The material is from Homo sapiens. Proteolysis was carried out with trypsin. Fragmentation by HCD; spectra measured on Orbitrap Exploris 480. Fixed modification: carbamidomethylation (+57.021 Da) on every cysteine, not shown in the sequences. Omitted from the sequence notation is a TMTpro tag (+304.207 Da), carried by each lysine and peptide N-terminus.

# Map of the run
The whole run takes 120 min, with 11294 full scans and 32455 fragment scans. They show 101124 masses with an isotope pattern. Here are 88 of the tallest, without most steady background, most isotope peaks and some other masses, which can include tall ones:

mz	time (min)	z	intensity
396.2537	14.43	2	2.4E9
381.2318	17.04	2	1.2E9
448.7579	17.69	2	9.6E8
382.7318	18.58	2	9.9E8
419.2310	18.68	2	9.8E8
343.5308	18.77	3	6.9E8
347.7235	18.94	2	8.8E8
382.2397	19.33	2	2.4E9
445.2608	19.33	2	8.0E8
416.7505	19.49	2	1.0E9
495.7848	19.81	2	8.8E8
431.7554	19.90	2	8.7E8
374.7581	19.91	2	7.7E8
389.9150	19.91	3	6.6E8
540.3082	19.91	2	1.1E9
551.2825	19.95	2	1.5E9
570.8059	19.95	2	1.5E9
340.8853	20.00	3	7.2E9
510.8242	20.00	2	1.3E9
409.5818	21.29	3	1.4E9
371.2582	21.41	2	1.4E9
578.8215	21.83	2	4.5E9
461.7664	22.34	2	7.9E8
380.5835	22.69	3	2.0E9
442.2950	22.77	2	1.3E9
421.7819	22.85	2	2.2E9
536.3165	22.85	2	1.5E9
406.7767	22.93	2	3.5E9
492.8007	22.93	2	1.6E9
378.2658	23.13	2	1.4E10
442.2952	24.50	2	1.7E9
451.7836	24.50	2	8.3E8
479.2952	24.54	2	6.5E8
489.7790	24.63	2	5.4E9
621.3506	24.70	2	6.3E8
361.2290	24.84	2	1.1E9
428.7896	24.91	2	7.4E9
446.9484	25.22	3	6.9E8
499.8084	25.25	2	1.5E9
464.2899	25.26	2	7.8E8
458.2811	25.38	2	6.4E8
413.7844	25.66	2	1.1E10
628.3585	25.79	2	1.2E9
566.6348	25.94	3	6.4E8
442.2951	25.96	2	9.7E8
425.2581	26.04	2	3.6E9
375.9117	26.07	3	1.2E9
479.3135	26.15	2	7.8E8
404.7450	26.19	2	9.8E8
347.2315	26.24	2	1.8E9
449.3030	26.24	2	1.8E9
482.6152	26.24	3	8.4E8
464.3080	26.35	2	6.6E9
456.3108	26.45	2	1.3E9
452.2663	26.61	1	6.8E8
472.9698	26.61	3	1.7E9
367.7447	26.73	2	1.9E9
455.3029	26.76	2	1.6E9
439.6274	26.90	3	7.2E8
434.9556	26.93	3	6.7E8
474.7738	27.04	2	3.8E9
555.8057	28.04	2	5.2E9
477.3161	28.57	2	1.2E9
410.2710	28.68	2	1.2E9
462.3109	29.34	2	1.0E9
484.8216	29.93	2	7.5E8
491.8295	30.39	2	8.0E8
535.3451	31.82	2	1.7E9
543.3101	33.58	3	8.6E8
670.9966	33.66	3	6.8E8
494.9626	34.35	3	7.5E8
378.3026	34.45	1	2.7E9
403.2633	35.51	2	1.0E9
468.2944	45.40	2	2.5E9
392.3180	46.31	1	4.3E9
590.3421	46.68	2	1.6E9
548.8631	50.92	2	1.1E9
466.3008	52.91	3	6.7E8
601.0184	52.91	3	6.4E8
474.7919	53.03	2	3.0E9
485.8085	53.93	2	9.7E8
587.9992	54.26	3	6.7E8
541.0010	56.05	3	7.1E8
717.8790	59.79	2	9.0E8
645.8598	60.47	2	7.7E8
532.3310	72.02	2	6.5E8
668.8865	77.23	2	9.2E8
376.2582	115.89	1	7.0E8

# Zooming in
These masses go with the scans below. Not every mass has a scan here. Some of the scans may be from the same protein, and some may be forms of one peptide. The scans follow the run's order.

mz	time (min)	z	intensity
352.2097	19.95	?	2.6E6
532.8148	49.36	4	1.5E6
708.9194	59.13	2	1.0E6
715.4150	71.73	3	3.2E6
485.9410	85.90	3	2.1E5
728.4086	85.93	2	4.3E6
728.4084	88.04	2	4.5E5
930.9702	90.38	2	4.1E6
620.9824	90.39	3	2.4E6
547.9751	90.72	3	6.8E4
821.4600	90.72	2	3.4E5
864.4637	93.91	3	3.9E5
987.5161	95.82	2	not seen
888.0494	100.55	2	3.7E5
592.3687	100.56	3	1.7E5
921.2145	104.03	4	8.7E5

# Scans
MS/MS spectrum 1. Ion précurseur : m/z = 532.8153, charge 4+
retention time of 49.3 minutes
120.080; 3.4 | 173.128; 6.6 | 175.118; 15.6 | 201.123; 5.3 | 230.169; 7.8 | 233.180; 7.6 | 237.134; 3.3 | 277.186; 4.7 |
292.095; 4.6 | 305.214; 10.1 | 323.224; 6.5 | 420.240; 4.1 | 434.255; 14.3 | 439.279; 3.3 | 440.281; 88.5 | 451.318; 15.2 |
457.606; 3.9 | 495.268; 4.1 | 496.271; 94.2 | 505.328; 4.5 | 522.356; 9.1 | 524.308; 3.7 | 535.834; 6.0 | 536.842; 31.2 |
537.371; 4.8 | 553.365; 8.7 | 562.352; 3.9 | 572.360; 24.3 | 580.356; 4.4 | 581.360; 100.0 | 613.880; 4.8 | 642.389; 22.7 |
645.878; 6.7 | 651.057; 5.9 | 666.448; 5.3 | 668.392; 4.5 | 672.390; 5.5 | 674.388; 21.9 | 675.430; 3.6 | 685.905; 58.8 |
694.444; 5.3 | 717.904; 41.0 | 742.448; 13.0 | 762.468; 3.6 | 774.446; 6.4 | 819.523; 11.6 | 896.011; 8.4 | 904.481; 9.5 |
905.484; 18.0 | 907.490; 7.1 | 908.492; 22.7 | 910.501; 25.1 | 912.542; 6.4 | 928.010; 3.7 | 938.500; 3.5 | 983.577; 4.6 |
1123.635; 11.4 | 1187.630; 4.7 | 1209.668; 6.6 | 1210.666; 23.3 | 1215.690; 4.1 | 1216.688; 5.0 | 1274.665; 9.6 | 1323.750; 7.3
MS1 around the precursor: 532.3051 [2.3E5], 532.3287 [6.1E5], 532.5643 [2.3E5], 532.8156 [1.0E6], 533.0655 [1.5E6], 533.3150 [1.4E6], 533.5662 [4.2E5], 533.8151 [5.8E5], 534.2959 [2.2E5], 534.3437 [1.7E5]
Matched peaks:
y1 +K	451.32
y2 +A	522.36
y5 +PSL	819.52
y7(2+) +PR	536.84
y8(2+) +A	572.36
y9(2+) +M(+15.99)	645.88
y10(2+) +G	674.39
y11(2+) +S	717.90
y12(2+) +I	774.45
b2 +IY	581.36
b3 +I	694.44
y2-NH3	505.33
y9-CH4SO(2+)	613.88
y10-CH4SO(2+)	642.39
y11-CH4SO(2+)	685.91
y12-CH4SO(2+)	742.45
a2	553.37
a3	666.45
int. SGM(+15.99)	292.10
tag ion	305.21
Candidate sequences:
1. IYISGM(+15.99)APRPSLAK (confidence 99%)
From: Vitronectin (VTN, P04004)

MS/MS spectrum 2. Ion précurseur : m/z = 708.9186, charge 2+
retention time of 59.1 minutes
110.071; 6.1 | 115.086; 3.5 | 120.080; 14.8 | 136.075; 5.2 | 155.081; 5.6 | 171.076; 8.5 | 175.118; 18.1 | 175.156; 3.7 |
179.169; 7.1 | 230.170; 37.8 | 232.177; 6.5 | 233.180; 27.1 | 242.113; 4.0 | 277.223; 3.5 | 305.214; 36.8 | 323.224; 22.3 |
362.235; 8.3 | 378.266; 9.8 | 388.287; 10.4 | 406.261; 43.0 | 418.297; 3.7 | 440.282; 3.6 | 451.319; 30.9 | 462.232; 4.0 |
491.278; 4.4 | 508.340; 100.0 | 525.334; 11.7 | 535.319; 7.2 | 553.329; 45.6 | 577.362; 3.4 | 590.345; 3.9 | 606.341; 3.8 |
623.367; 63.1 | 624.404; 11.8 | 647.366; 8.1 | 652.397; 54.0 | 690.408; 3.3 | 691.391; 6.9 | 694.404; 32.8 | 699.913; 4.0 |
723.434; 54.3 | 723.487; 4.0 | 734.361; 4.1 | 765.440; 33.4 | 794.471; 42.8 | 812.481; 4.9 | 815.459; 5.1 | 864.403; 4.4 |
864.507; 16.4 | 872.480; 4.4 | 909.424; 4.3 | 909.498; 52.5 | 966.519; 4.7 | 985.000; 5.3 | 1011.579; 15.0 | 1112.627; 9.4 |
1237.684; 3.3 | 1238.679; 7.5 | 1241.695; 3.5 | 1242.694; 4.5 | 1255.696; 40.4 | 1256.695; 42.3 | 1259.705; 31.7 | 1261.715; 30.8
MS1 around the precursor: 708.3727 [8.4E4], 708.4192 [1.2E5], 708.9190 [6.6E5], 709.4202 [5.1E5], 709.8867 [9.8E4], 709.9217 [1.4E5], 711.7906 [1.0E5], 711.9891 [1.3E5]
Matched peaks:
y1 +K	451.32
y2 +G	508.34
y3 +D	623.37
y4 +A	694.40
y5 +A	765.44
y6 +V	864.51
y7 +F	1011.58
b1 +T	406.26
b2 +F	553.33
b3 +V	652.40
b4 +A	723.43
b5 +A	794.47
b6 +D	909.50
b7 +G	966.52
y3-NH3	606.34
b2-H2O	535.32
a1	378.27
a2	525.33
a3	624.40
p-H2O(2+)	699.91
immonium F	120.08
tag ion	305.21
Candidate sequences:
1. TFVAADGK (confidence 99%)
From: Glia-derived nexin (SERPINE2, P07093)

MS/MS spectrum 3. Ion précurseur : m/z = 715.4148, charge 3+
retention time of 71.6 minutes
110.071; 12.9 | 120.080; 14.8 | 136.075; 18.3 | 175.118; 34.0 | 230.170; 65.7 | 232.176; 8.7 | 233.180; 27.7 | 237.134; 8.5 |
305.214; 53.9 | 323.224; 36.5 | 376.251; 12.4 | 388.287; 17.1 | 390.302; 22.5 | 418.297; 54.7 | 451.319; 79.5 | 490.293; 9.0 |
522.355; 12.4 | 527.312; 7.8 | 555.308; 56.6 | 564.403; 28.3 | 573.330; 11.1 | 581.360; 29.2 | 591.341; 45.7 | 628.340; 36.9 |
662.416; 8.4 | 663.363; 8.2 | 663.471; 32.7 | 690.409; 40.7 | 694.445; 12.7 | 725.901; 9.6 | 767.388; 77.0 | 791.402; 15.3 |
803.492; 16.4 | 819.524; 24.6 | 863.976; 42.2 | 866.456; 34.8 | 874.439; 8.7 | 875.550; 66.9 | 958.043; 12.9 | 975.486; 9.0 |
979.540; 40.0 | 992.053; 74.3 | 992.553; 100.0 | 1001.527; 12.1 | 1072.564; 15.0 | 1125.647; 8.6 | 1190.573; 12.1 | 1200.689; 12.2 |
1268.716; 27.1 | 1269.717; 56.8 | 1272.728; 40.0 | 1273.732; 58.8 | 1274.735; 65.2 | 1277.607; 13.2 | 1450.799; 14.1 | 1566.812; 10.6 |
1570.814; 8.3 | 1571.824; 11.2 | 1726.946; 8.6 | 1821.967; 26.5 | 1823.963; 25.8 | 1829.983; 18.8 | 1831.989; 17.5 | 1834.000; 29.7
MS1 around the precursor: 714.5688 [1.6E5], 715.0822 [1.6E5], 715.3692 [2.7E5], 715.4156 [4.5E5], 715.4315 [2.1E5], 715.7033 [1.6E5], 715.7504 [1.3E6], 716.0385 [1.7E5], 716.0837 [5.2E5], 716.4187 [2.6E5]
Compared with scan 1, this peptide measures about 15.99 Da heavier. Recurring here: scan 1's b2, b3, y1, y2 and y5. Shifted by that mass, divided by the ion's charge: that scan's y11(2+) to 725.90.
Matched peaks:
y1 +K	451.32
y2 +A	522.36
y5 +PSL	819.52
y11	1450.80
y11(2+)	725.90
y13 +YI	1726.95
y13(2+)	863.98
b1 +I	418.30
b2 +Y	581.36
b3 +I	694.45
b6 +SGM(+31.99)	1001.53
b7 +A	1072.56
b9(2+) +PR	663.36
a1	390.30
immonium Y	136.08
tag ion	305.21
Candidate sequences:
1. IYISGM(+31.99)APRPSLAK (confidence 85%)
From: Vitronectin (VTN, P04004)

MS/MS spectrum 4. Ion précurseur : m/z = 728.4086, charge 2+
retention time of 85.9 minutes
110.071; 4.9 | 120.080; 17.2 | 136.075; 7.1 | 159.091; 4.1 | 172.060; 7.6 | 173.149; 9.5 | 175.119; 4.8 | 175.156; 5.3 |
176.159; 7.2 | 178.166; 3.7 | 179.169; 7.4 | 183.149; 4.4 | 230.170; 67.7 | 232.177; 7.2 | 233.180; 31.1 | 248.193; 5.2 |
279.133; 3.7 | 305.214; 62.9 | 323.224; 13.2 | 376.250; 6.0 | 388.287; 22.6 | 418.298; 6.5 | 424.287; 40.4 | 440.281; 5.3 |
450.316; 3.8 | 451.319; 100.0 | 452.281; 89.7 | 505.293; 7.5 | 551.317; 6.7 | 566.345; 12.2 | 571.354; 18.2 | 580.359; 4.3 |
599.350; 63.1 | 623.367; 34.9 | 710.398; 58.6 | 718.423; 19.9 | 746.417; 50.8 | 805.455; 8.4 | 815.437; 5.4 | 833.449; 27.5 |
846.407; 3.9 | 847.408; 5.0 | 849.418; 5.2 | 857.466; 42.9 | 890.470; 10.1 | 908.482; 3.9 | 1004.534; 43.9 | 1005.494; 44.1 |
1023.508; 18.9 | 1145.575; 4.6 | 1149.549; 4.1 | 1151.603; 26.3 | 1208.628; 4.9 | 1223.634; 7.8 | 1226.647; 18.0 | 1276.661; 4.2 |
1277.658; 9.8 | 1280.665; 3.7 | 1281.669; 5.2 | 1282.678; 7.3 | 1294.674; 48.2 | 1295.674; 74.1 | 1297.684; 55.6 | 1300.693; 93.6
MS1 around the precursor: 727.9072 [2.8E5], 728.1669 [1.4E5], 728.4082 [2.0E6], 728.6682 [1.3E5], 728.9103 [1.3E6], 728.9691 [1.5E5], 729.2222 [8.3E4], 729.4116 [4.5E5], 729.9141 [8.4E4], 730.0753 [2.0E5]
Matched peaks:
y1 +K	451.32
y2 +D	566.35
y3 +G	623.37
y4 +S	710.40
y5 +F	857.47
y6 +F	1004.53
b1 +F	452.28
b2 +F	599.35
b3 +F	746.42
b4 +S	833.45
b5 +G	890.47
b6 +D	1005.49
b4-H2O	815.44
a1	424.29
a2	571.35
a3	718.42
a4	805.46
immonium F	120.08
tag ion	305.21
Candidate sequences:
1. FFFSGDK (confidence 99%)
From: Vitronectin (VTN, P04004)

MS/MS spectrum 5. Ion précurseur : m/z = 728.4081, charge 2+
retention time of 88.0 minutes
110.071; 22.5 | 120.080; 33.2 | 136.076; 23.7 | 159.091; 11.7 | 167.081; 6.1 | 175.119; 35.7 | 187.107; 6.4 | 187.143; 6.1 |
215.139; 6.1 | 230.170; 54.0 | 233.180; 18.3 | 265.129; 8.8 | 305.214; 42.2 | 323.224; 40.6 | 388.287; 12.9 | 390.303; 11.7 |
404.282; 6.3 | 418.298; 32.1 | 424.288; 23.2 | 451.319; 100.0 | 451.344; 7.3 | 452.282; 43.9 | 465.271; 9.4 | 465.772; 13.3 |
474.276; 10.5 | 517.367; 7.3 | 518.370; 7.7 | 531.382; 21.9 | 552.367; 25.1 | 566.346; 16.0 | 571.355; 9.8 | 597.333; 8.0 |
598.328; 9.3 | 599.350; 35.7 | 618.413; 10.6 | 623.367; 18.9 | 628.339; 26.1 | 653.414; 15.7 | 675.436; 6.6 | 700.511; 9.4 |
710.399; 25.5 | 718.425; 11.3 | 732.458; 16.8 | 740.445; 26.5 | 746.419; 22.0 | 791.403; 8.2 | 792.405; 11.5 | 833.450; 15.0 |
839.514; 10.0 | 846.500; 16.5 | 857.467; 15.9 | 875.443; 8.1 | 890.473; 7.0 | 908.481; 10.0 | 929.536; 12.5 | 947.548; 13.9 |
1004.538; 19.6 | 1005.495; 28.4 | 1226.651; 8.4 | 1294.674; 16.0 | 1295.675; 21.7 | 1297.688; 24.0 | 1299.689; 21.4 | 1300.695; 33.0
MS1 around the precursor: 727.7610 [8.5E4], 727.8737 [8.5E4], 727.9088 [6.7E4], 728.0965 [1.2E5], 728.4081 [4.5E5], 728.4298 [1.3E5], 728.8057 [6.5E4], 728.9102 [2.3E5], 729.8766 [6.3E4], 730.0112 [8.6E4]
Same precursor as scan 4, but 2 min later. The peaks in common include that scan's b5, b6, y1, y2, y3, y4, y5 and y6.
Matched peaks:
y1 +K	451.32
y2 +D	566.35
y3 +G	623.37
y4 +S	710.40
y5 +F	857.47
y6 +F	1004.54
b1 +F	452.28
b2 +F	599.35
b3 +F	746.42
b4 +S	833.45
b5 +G	890.47
b6 +D	1005.50
a1	424.29
a2	571.36
a3	718.43
immonium F	120.08
tag ion	305.21
Candidate sequences:
1. FFFSGDK (confidence 99%)
From: Vitronectin (VTN, P04004)

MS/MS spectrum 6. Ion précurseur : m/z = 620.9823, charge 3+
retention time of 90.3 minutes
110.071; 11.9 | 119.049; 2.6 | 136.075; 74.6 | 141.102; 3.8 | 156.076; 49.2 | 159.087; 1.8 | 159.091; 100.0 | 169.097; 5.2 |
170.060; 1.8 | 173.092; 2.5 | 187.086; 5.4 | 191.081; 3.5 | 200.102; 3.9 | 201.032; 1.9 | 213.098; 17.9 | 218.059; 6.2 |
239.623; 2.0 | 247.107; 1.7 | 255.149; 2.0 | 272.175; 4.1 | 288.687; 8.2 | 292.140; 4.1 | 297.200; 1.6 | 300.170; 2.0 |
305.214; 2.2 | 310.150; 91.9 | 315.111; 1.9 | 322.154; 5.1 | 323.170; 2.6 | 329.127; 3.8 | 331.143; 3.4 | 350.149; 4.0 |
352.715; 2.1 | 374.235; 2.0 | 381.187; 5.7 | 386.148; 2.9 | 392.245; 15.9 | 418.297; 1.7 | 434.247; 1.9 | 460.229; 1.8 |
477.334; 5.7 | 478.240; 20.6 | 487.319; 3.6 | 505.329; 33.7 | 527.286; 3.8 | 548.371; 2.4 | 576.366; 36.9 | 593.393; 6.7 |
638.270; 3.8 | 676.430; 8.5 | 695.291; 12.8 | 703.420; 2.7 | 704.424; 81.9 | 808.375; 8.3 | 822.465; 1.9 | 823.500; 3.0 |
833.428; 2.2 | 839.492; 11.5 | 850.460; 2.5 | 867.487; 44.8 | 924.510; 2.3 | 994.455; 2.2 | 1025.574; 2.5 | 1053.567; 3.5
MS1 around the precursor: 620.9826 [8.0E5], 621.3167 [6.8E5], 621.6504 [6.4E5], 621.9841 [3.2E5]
Matched peaks:
y1 +H	156.08
y2 +G	213.10
y3 +P	310.15
y4 +A	381.19
y5 +P	478.24
y5(2+)	239.62
y6 +C	638.27
y7 +G	695.29
y8 +L	808.38
y9 +W	994.46
b1 +S	392.25
b2 +I	505.33
b3 +A	576.37
b4 +Q	704.42
b5 +Y	867.49
b6 +W	1053.57
y3-H2O	292.14
b2-H2O	487.32
b5-NH3	850.46
a2	477.33
a3	548.37
a4	676.43
a5	839.49
a6	1025.57
int. PA-CO	141.10
int. PA	169.10
int. AQ	200.10
int. GC	218.06
int. WL-CO	272.18
int. WL	300.17
int. GCP	315.11
int. YW-CO	322.15
int. PAPG	323.17
int. CPA	329.13
int. LGC	331.14
int. YW	350.15
int. GCPA	386.15
immonium H	110.07
immonium Y	136.08
immonium W	159.09
tag ion	305.21
Candidate sequences:
1. SIAQYWLGCPAPGH (confidence 99%)
From: Vitronectin (VTN, P04004)

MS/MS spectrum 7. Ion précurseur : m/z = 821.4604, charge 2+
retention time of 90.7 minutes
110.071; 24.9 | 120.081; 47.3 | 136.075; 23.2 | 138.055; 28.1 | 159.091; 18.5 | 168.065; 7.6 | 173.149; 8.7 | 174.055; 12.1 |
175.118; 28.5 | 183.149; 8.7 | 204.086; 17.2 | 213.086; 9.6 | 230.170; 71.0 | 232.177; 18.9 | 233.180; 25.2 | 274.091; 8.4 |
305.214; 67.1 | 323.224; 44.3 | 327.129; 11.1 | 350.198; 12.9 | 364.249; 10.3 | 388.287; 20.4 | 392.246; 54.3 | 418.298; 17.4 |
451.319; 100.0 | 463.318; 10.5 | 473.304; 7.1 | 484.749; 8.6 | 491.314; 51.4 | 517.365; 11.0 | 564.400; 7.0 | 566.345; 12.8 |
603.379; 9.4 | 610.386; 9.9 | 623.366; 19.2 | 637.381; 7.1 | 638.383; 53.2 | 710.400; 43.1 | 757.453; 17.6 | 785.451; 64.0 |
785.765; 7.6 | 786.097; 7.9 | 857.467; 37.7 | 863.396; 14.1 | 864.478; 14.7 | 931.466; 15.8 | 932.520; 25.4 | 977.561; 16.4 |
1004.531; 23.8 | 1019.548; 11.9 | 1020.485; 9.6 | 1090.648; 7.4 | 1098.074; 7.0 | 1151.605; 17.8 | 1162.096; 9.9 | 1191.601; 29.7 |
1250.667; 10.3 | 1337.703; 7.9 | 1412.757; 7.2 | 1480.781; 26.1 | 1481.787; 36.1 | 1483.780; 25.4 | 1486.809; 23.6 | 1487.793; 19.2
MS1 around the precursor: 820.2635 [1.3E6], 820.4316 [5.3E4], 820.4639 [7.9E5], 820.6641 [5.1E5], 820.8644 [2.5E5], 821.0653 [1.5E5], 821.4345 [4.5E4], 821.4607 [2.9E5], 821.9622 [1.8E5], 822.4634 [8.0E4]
Relative to scan 4, this peptide measures about 186.10 Da heavier. Shared peaks include that scan's y1, y2, y3, y4, y5 and y6. Moved by the same mass: that scan's b1 to 638.38 (b3 here), b2 to 785.45 (b4 here), b3 to 932.52 (b5 here), b4 to 1019.55 (b6 here), b6 to 1191.60 (b8 here).
Matched peaks:
y1 +K	451.32
y2 +D	566.35
y3 +G	623.37
y4 +S	710.40
y5 +F	857.47
y6 +F	1004.53
y7 +F	1151.61
y8 +V	1250.67
b1 +S	392.25
b2 +V	491.31
b3 +F	638.38
b4 +F	785.45
b5 +F	932.52
b6 +S	1019.55
b8 +GD	1191.60
b2-H2O	473.30
a1	364.25
a2	463.32
a3	610.39
a4	757.45
immonium F	120.08
tag ion	305.21
Candidate sequences:
1. SVFFFSGDK (confidence 99%)
From: Vitronectin (VTN, P04004)

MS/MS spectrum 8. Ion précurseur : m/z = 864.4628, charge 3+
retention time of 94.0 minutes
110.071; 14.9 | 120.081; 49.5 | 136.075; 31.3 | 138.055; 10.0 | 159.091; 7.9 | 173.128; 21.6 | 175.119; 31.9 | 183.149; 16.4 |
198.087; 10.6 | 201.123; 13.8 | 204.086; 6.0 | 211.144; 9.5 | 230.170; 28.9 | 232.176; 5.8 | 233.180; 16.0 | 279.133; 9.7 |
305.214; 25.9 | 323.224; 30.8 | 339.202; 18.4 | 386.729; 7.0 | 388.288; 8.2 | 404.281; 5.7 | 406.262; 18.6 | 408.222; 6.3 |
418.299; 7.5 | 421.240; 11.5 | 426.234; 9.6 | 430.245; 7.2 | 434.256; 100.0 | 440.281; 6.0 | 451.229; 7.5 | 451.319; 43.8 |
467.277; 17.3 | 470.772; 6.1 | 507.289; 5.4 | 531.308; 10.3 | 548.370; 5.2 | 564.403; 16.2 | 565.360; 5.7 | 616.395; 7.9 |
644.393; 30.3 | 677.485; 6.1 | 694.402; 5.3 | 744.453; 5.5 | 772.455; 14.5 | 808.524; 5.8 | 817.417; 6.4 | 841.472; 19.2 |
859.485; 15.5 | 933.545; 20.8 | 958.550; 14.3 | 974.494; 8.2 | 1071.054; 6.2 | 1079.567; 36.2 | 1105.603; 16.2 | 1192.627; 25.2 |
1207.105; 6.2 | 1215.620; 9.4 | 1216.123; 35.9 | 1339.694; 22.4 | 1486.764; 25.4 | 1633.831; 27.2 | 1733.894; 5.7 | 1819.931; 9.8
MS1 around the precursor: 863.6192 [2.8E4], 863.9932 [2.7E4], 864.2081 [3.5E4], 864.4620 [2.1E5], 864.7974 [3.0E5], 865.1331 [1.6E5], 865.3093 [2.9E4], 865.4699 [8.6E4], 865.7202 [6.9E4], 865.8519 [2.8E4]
Matched peaks:
y1 +R	175.12
y4 +KYY	933.55
y4(2+)	467.28
y7 +SGD	1192.63
y8 +F	1339.69
y10 +FF	1633.83
y10(2+)	817.42
y12 +SV	1819.93
y13(2+) +Q	974.49
y15(2+) +PI	1079.57
b1 +E	434.26
b2 +P	531.31
b3 +I	644.39
b4 +Q	772.46
b5 +S	859.49
b6 +V	958.55
y15-NH3(2+)	1071.05
b5-H2O	841.47
a1	406.26
a3	616.40
a4	744.45
int. PI-CO	183.15
int. PI	211.14
int. PIQ	339.20
int. PIQS	426.23
immonium F	120.08
immonium Y	136.08
tag ion	305.21
Candidate sequences:
1. EPIQSVFFFSGDKYYR (confidence 99%)
From: Vitronectin (VTN, P04004)

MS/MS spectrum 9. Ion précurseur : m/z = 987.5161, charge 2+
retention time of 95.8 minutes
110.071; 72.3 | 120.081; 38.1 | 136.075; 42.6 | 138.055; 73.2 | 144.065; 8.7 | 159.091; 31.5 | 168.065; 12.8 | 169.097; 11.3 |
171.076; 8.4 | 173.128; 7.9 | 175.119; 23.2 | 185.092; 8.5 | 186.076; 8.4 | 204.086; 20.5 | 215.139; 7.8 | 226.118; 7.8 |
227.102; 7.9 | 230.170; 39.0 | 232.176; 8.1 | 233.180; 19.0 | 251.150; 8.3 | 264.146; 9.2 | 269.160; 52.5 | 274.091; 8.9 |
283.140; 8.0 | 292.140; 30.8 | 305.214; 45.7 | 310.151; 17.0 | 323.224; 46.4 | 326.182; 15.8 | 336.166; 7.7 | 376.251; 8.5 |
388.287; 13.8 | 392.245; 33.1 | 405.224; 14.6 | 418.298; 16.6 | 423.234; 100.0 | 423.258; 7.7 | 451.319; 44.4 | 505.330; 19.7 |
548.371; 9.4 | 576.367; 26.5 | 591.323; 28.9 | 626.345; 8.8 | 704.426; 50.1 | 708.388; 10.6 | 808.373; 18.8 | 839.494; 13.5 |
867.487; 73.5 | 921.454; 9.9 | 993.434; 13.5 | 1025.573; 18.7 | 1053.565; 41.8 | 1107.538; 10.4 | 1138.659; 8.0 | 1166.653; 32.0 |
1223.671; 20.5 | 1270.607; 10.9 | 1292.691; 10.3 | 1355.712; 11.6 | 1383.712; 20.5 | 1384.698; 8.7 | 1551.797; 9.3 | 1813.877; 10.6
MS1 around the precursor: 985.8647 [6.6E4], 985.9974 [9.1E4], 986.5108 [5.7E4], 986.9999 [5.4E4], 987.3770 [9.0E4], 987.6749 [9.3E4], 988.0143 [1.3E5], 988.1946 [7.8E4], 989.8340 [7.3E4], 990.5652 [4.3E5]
Against scan 6, the neutral mass is about 113.09 Da heavier. The peaks in common include that scan's b1, b2, b3, b4, b5 and b6. Shifted by that mass: that scan's y2 to 326.18 (y3 here), y3 to 423.23 (y4 here), y5 to 591.32 (y6 here), y7 to 808.37 (y8 here), y8 to 921.45 (y9 here).
Matched peaks:
y2 +HL	269.16
y3 +G	326.18
y4 +P	423.23
y6 +PA	591.32
y8 +GC	808.37
y9 +L	921.45
y10 +W	1107.54
y11 +Y	1270.61
b1 +S	392.25
b2 +I	505.33
b3 +A	576.37
b4 +Q	704.43
b5 +Y	867.49
b6 +W	1053.57
b7 +L	1166.65
b8 +G	1223.67
b9 +C	1383.71
b11 +PA	1551.80
y2-H2O	251.15
y4-H2O	405.22
a3	548.37
a5	839.49
a6	1025.57
a7	1138.66
a9	1355.71
int. PA	169.10
int. APG	226.12
int. PGH	292.14
immonium H	110.07
immonium Y	136.08
immonium W	159.09
tag ion	305.21
Candidate sequences:
1. SIAQYWLGCPAPGHL (confidence 99%)
From: Vitronectin (VTN, P04004)

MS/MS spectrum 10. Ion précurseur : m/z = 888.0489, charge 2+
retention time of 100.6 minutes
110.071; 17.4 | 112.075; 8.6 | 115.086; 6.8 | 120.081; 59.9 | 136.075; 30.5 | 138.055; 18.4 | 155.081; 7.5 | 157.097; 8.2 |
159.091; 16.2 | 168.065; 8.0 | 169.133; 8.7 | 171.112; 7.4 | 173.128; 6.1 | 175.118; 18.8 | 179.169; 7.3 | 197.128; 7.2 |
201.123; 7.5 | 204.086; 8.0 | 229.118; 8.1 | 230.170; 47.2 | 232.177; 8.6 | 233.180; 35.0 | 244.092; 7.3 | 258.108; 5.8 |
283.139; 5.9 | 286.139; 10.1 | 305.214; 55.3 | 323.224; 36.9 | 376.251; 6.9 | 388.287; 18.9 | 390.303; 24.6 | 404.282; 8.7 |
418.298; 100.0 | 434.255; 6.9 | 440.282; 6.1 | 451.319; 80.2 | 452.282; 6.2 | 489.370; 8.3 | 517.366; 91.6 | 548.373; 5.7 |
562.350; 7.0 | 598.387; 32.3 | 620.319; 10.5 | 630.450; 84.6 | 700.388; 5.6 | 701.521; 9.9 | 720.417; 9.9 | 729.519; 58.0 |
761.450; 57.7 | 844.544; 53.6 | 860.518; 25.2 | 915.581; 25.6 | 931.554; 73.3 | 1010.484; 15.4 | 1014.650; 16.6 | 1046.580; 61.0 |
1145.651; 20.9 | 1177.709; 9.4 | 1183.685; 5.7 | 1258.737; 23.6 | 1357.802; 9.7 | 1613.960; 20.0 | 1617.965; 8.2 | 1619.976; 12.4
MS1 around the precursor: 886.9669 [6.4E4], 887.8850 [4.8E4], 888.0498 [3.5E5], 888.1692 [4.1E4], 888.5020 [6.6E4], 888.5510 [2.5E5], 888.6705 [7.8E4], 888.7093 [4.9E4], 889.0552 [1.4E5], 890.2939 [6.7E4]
Matched peaks:
y1 +K	451.32
y2 +F	598.39
y3 +Y	761.45
y4 +V	860.52
y5 +A	931.55
y6 +N(+0.98)	1046.58
y7 +V	1145.65
y8 +L	1258.74
y9 +V	1357.80
b1 +L	418.30
b2 +V	517.37
b3 +L	630.45
b4 +V	729.52
b5 +N(+0.98)	844.54
b6 +A	915.58
b7 +V	1014.65
b8 +Y	1177.71
a1	390.30
a2	489.37
a4	701.52
int. AV	171.11
int. VN(+0.98)A	286.14
immonium F	120.08
immonium Y	136.08
tag ion	305.21
Candidate sequences:
1. LVLVN(+0.98)AVYFK (confidence 99%)
From: Glia-derived nexin (SERPINE2, P07093) (or a close relative)

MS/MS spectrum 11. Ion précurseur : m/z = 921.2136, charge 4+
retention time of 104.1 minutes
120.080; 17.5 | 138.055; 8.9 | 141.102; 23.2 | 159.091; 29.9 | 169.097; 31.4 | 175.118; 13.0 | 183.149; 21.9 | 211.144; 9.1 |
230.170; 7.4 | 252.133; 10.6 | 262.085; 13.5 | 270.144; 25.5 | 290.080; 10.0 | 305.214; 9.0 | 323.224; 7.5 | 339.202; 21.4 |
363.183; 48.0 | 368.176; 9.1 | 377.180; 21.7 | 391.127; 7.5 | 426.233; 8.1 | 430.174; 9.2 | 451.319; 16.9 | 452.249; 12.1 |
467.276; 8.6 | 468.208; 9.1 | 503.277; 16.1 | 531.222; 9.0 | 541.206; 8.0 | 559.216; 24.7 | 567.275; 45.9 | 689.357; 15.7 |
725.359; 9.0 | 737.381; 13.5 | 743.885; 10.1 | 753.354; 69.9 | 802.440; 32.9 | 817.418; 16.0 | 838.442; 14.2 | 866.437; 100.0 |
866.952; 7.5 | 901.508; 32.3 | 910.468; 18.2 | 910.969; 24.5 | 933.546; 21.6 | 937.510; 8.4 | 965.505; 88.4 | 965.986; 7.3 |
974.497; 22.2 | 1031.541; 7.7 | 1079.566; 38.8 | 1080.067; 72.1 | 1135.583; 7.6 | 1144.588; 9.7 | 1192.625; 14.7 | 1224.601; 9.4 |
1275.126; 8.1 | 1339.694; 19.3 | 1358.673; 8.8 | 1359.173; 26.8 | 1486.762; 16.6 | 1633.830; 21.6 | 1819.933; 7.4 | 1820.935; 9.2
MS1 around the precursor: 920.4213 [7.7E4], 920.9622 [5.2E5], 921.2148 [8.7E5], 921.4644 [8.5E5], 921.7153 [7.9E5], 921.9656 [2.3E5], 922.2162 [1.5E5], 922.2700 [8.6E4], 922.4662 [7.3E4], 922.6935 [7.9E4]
Matched peaks:
y1 +R	175.12
y4 +KYY	933.55
y4(2+)	467.28
y7 +SGD	1192.63
y8 +F	1339.69
y9 +F	1486.76
y9(2+)	743.89
y10 +F	1633.83
y10(2+)	817.42
y11(2+) +V	866.95
y12 +S	1819.93
y12(2+)	910.47
y13(2+) +Q	974.50
y15(2+) +PI	1079.57
y20(2+)	1358.67
b1 +M(+15.99)	452.25
b2 +D	567.28
b3 +W	753.35
b4 +L	866.44
b5 +V	965.51
y5-NH3	1031.54
y13-NH3(2+)	965.99
y16-NH3(2+)	1135.58
b2-CH4SO	503.28
b3-CH4SO	689.36
b4-CH4SO	802.44
b5-CH4SO	901.51
a3	725.36
a4	838.44
a5	937.51
int. PA-CO	141.10
int. PA	169.10
int. PI-CO	183.15
int. PI	211.14
int. PAT-H2O	252.13
int. TC	262.09
int. PAT	270.14
int. CE	290.08
int. PIQ	339.20
int. TCE	391.13
int. PIQS	426.23
int. PATC	430.17
int. PATCE	559.22
immonium F	120.08
immonium W	159.09
tag ion	305.21
y12(2+) M+1	910.97
y15(2+) M+1	1080.07
y20(2+) M+1	1359.17
y12 M+1	1820.94
Candidate sequences:
1. M(+15.99)DWLVPATCEPIQSVFFFSGDKYYR selected as M+1 (confidence 98%)
From: Vitronectin (VTN, P04004)

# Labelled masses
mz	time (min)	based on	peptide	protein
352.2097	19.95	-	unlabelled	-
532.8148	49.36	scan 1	IYISGM(+15.99)APRPSLAK	VTN
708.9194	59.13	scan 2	TFVAADGK	SERPINE2
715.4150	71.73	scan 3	IYISGM(+31.99)APRPSLAK	VTN
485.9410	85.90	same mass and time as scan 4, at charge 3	FFFSGDK	VTN
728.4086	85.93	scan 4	FFFSGDK	VTN
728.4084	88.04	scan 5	FFFSGDK	VTN
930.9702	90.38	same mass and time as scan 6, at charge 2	SIAQYWLGCPAPGH	VTN
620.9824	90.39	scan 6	SIAQYWLGCPAPGH	VTN
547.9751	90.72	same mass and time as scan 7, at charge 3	SVFFFSGDK	VTN
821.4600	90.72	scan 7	SVFFFSGDK	VTN
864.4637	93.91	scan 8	EPIQSVFFFSGDKYYR	VTN
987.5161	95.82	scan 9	SIAQYWLGCPAPGHL	VTN
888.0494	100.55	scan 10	LVLVN(+0.98)AVYFK	SERPINE2 (or a close relative)
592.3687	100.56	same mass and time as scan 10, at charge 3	LVLVN(+0.98)AVYFK	SERPINE2 (or a close relative)
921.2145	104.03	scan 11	M(+15.99)DWLVPATCEPIQSVFFFSGDKYYR selected as M+1	VTN

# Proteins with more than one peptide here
- Scans 1, 3, 4, 5, 6, 7, 8, 9 and 11: 7 peptides of Vitronectin (VTN, P04004). These scans cover residues 354-367, 422-446 and 464-478 of its 478 residues.
- Scans 2 and 10: 2 peptides of Glia-derived nexin (SERPINE2, P07093). These scans cover residues 181-190 and 206-213 of its 398 residues. 1 of the peptides could also come from a close relative.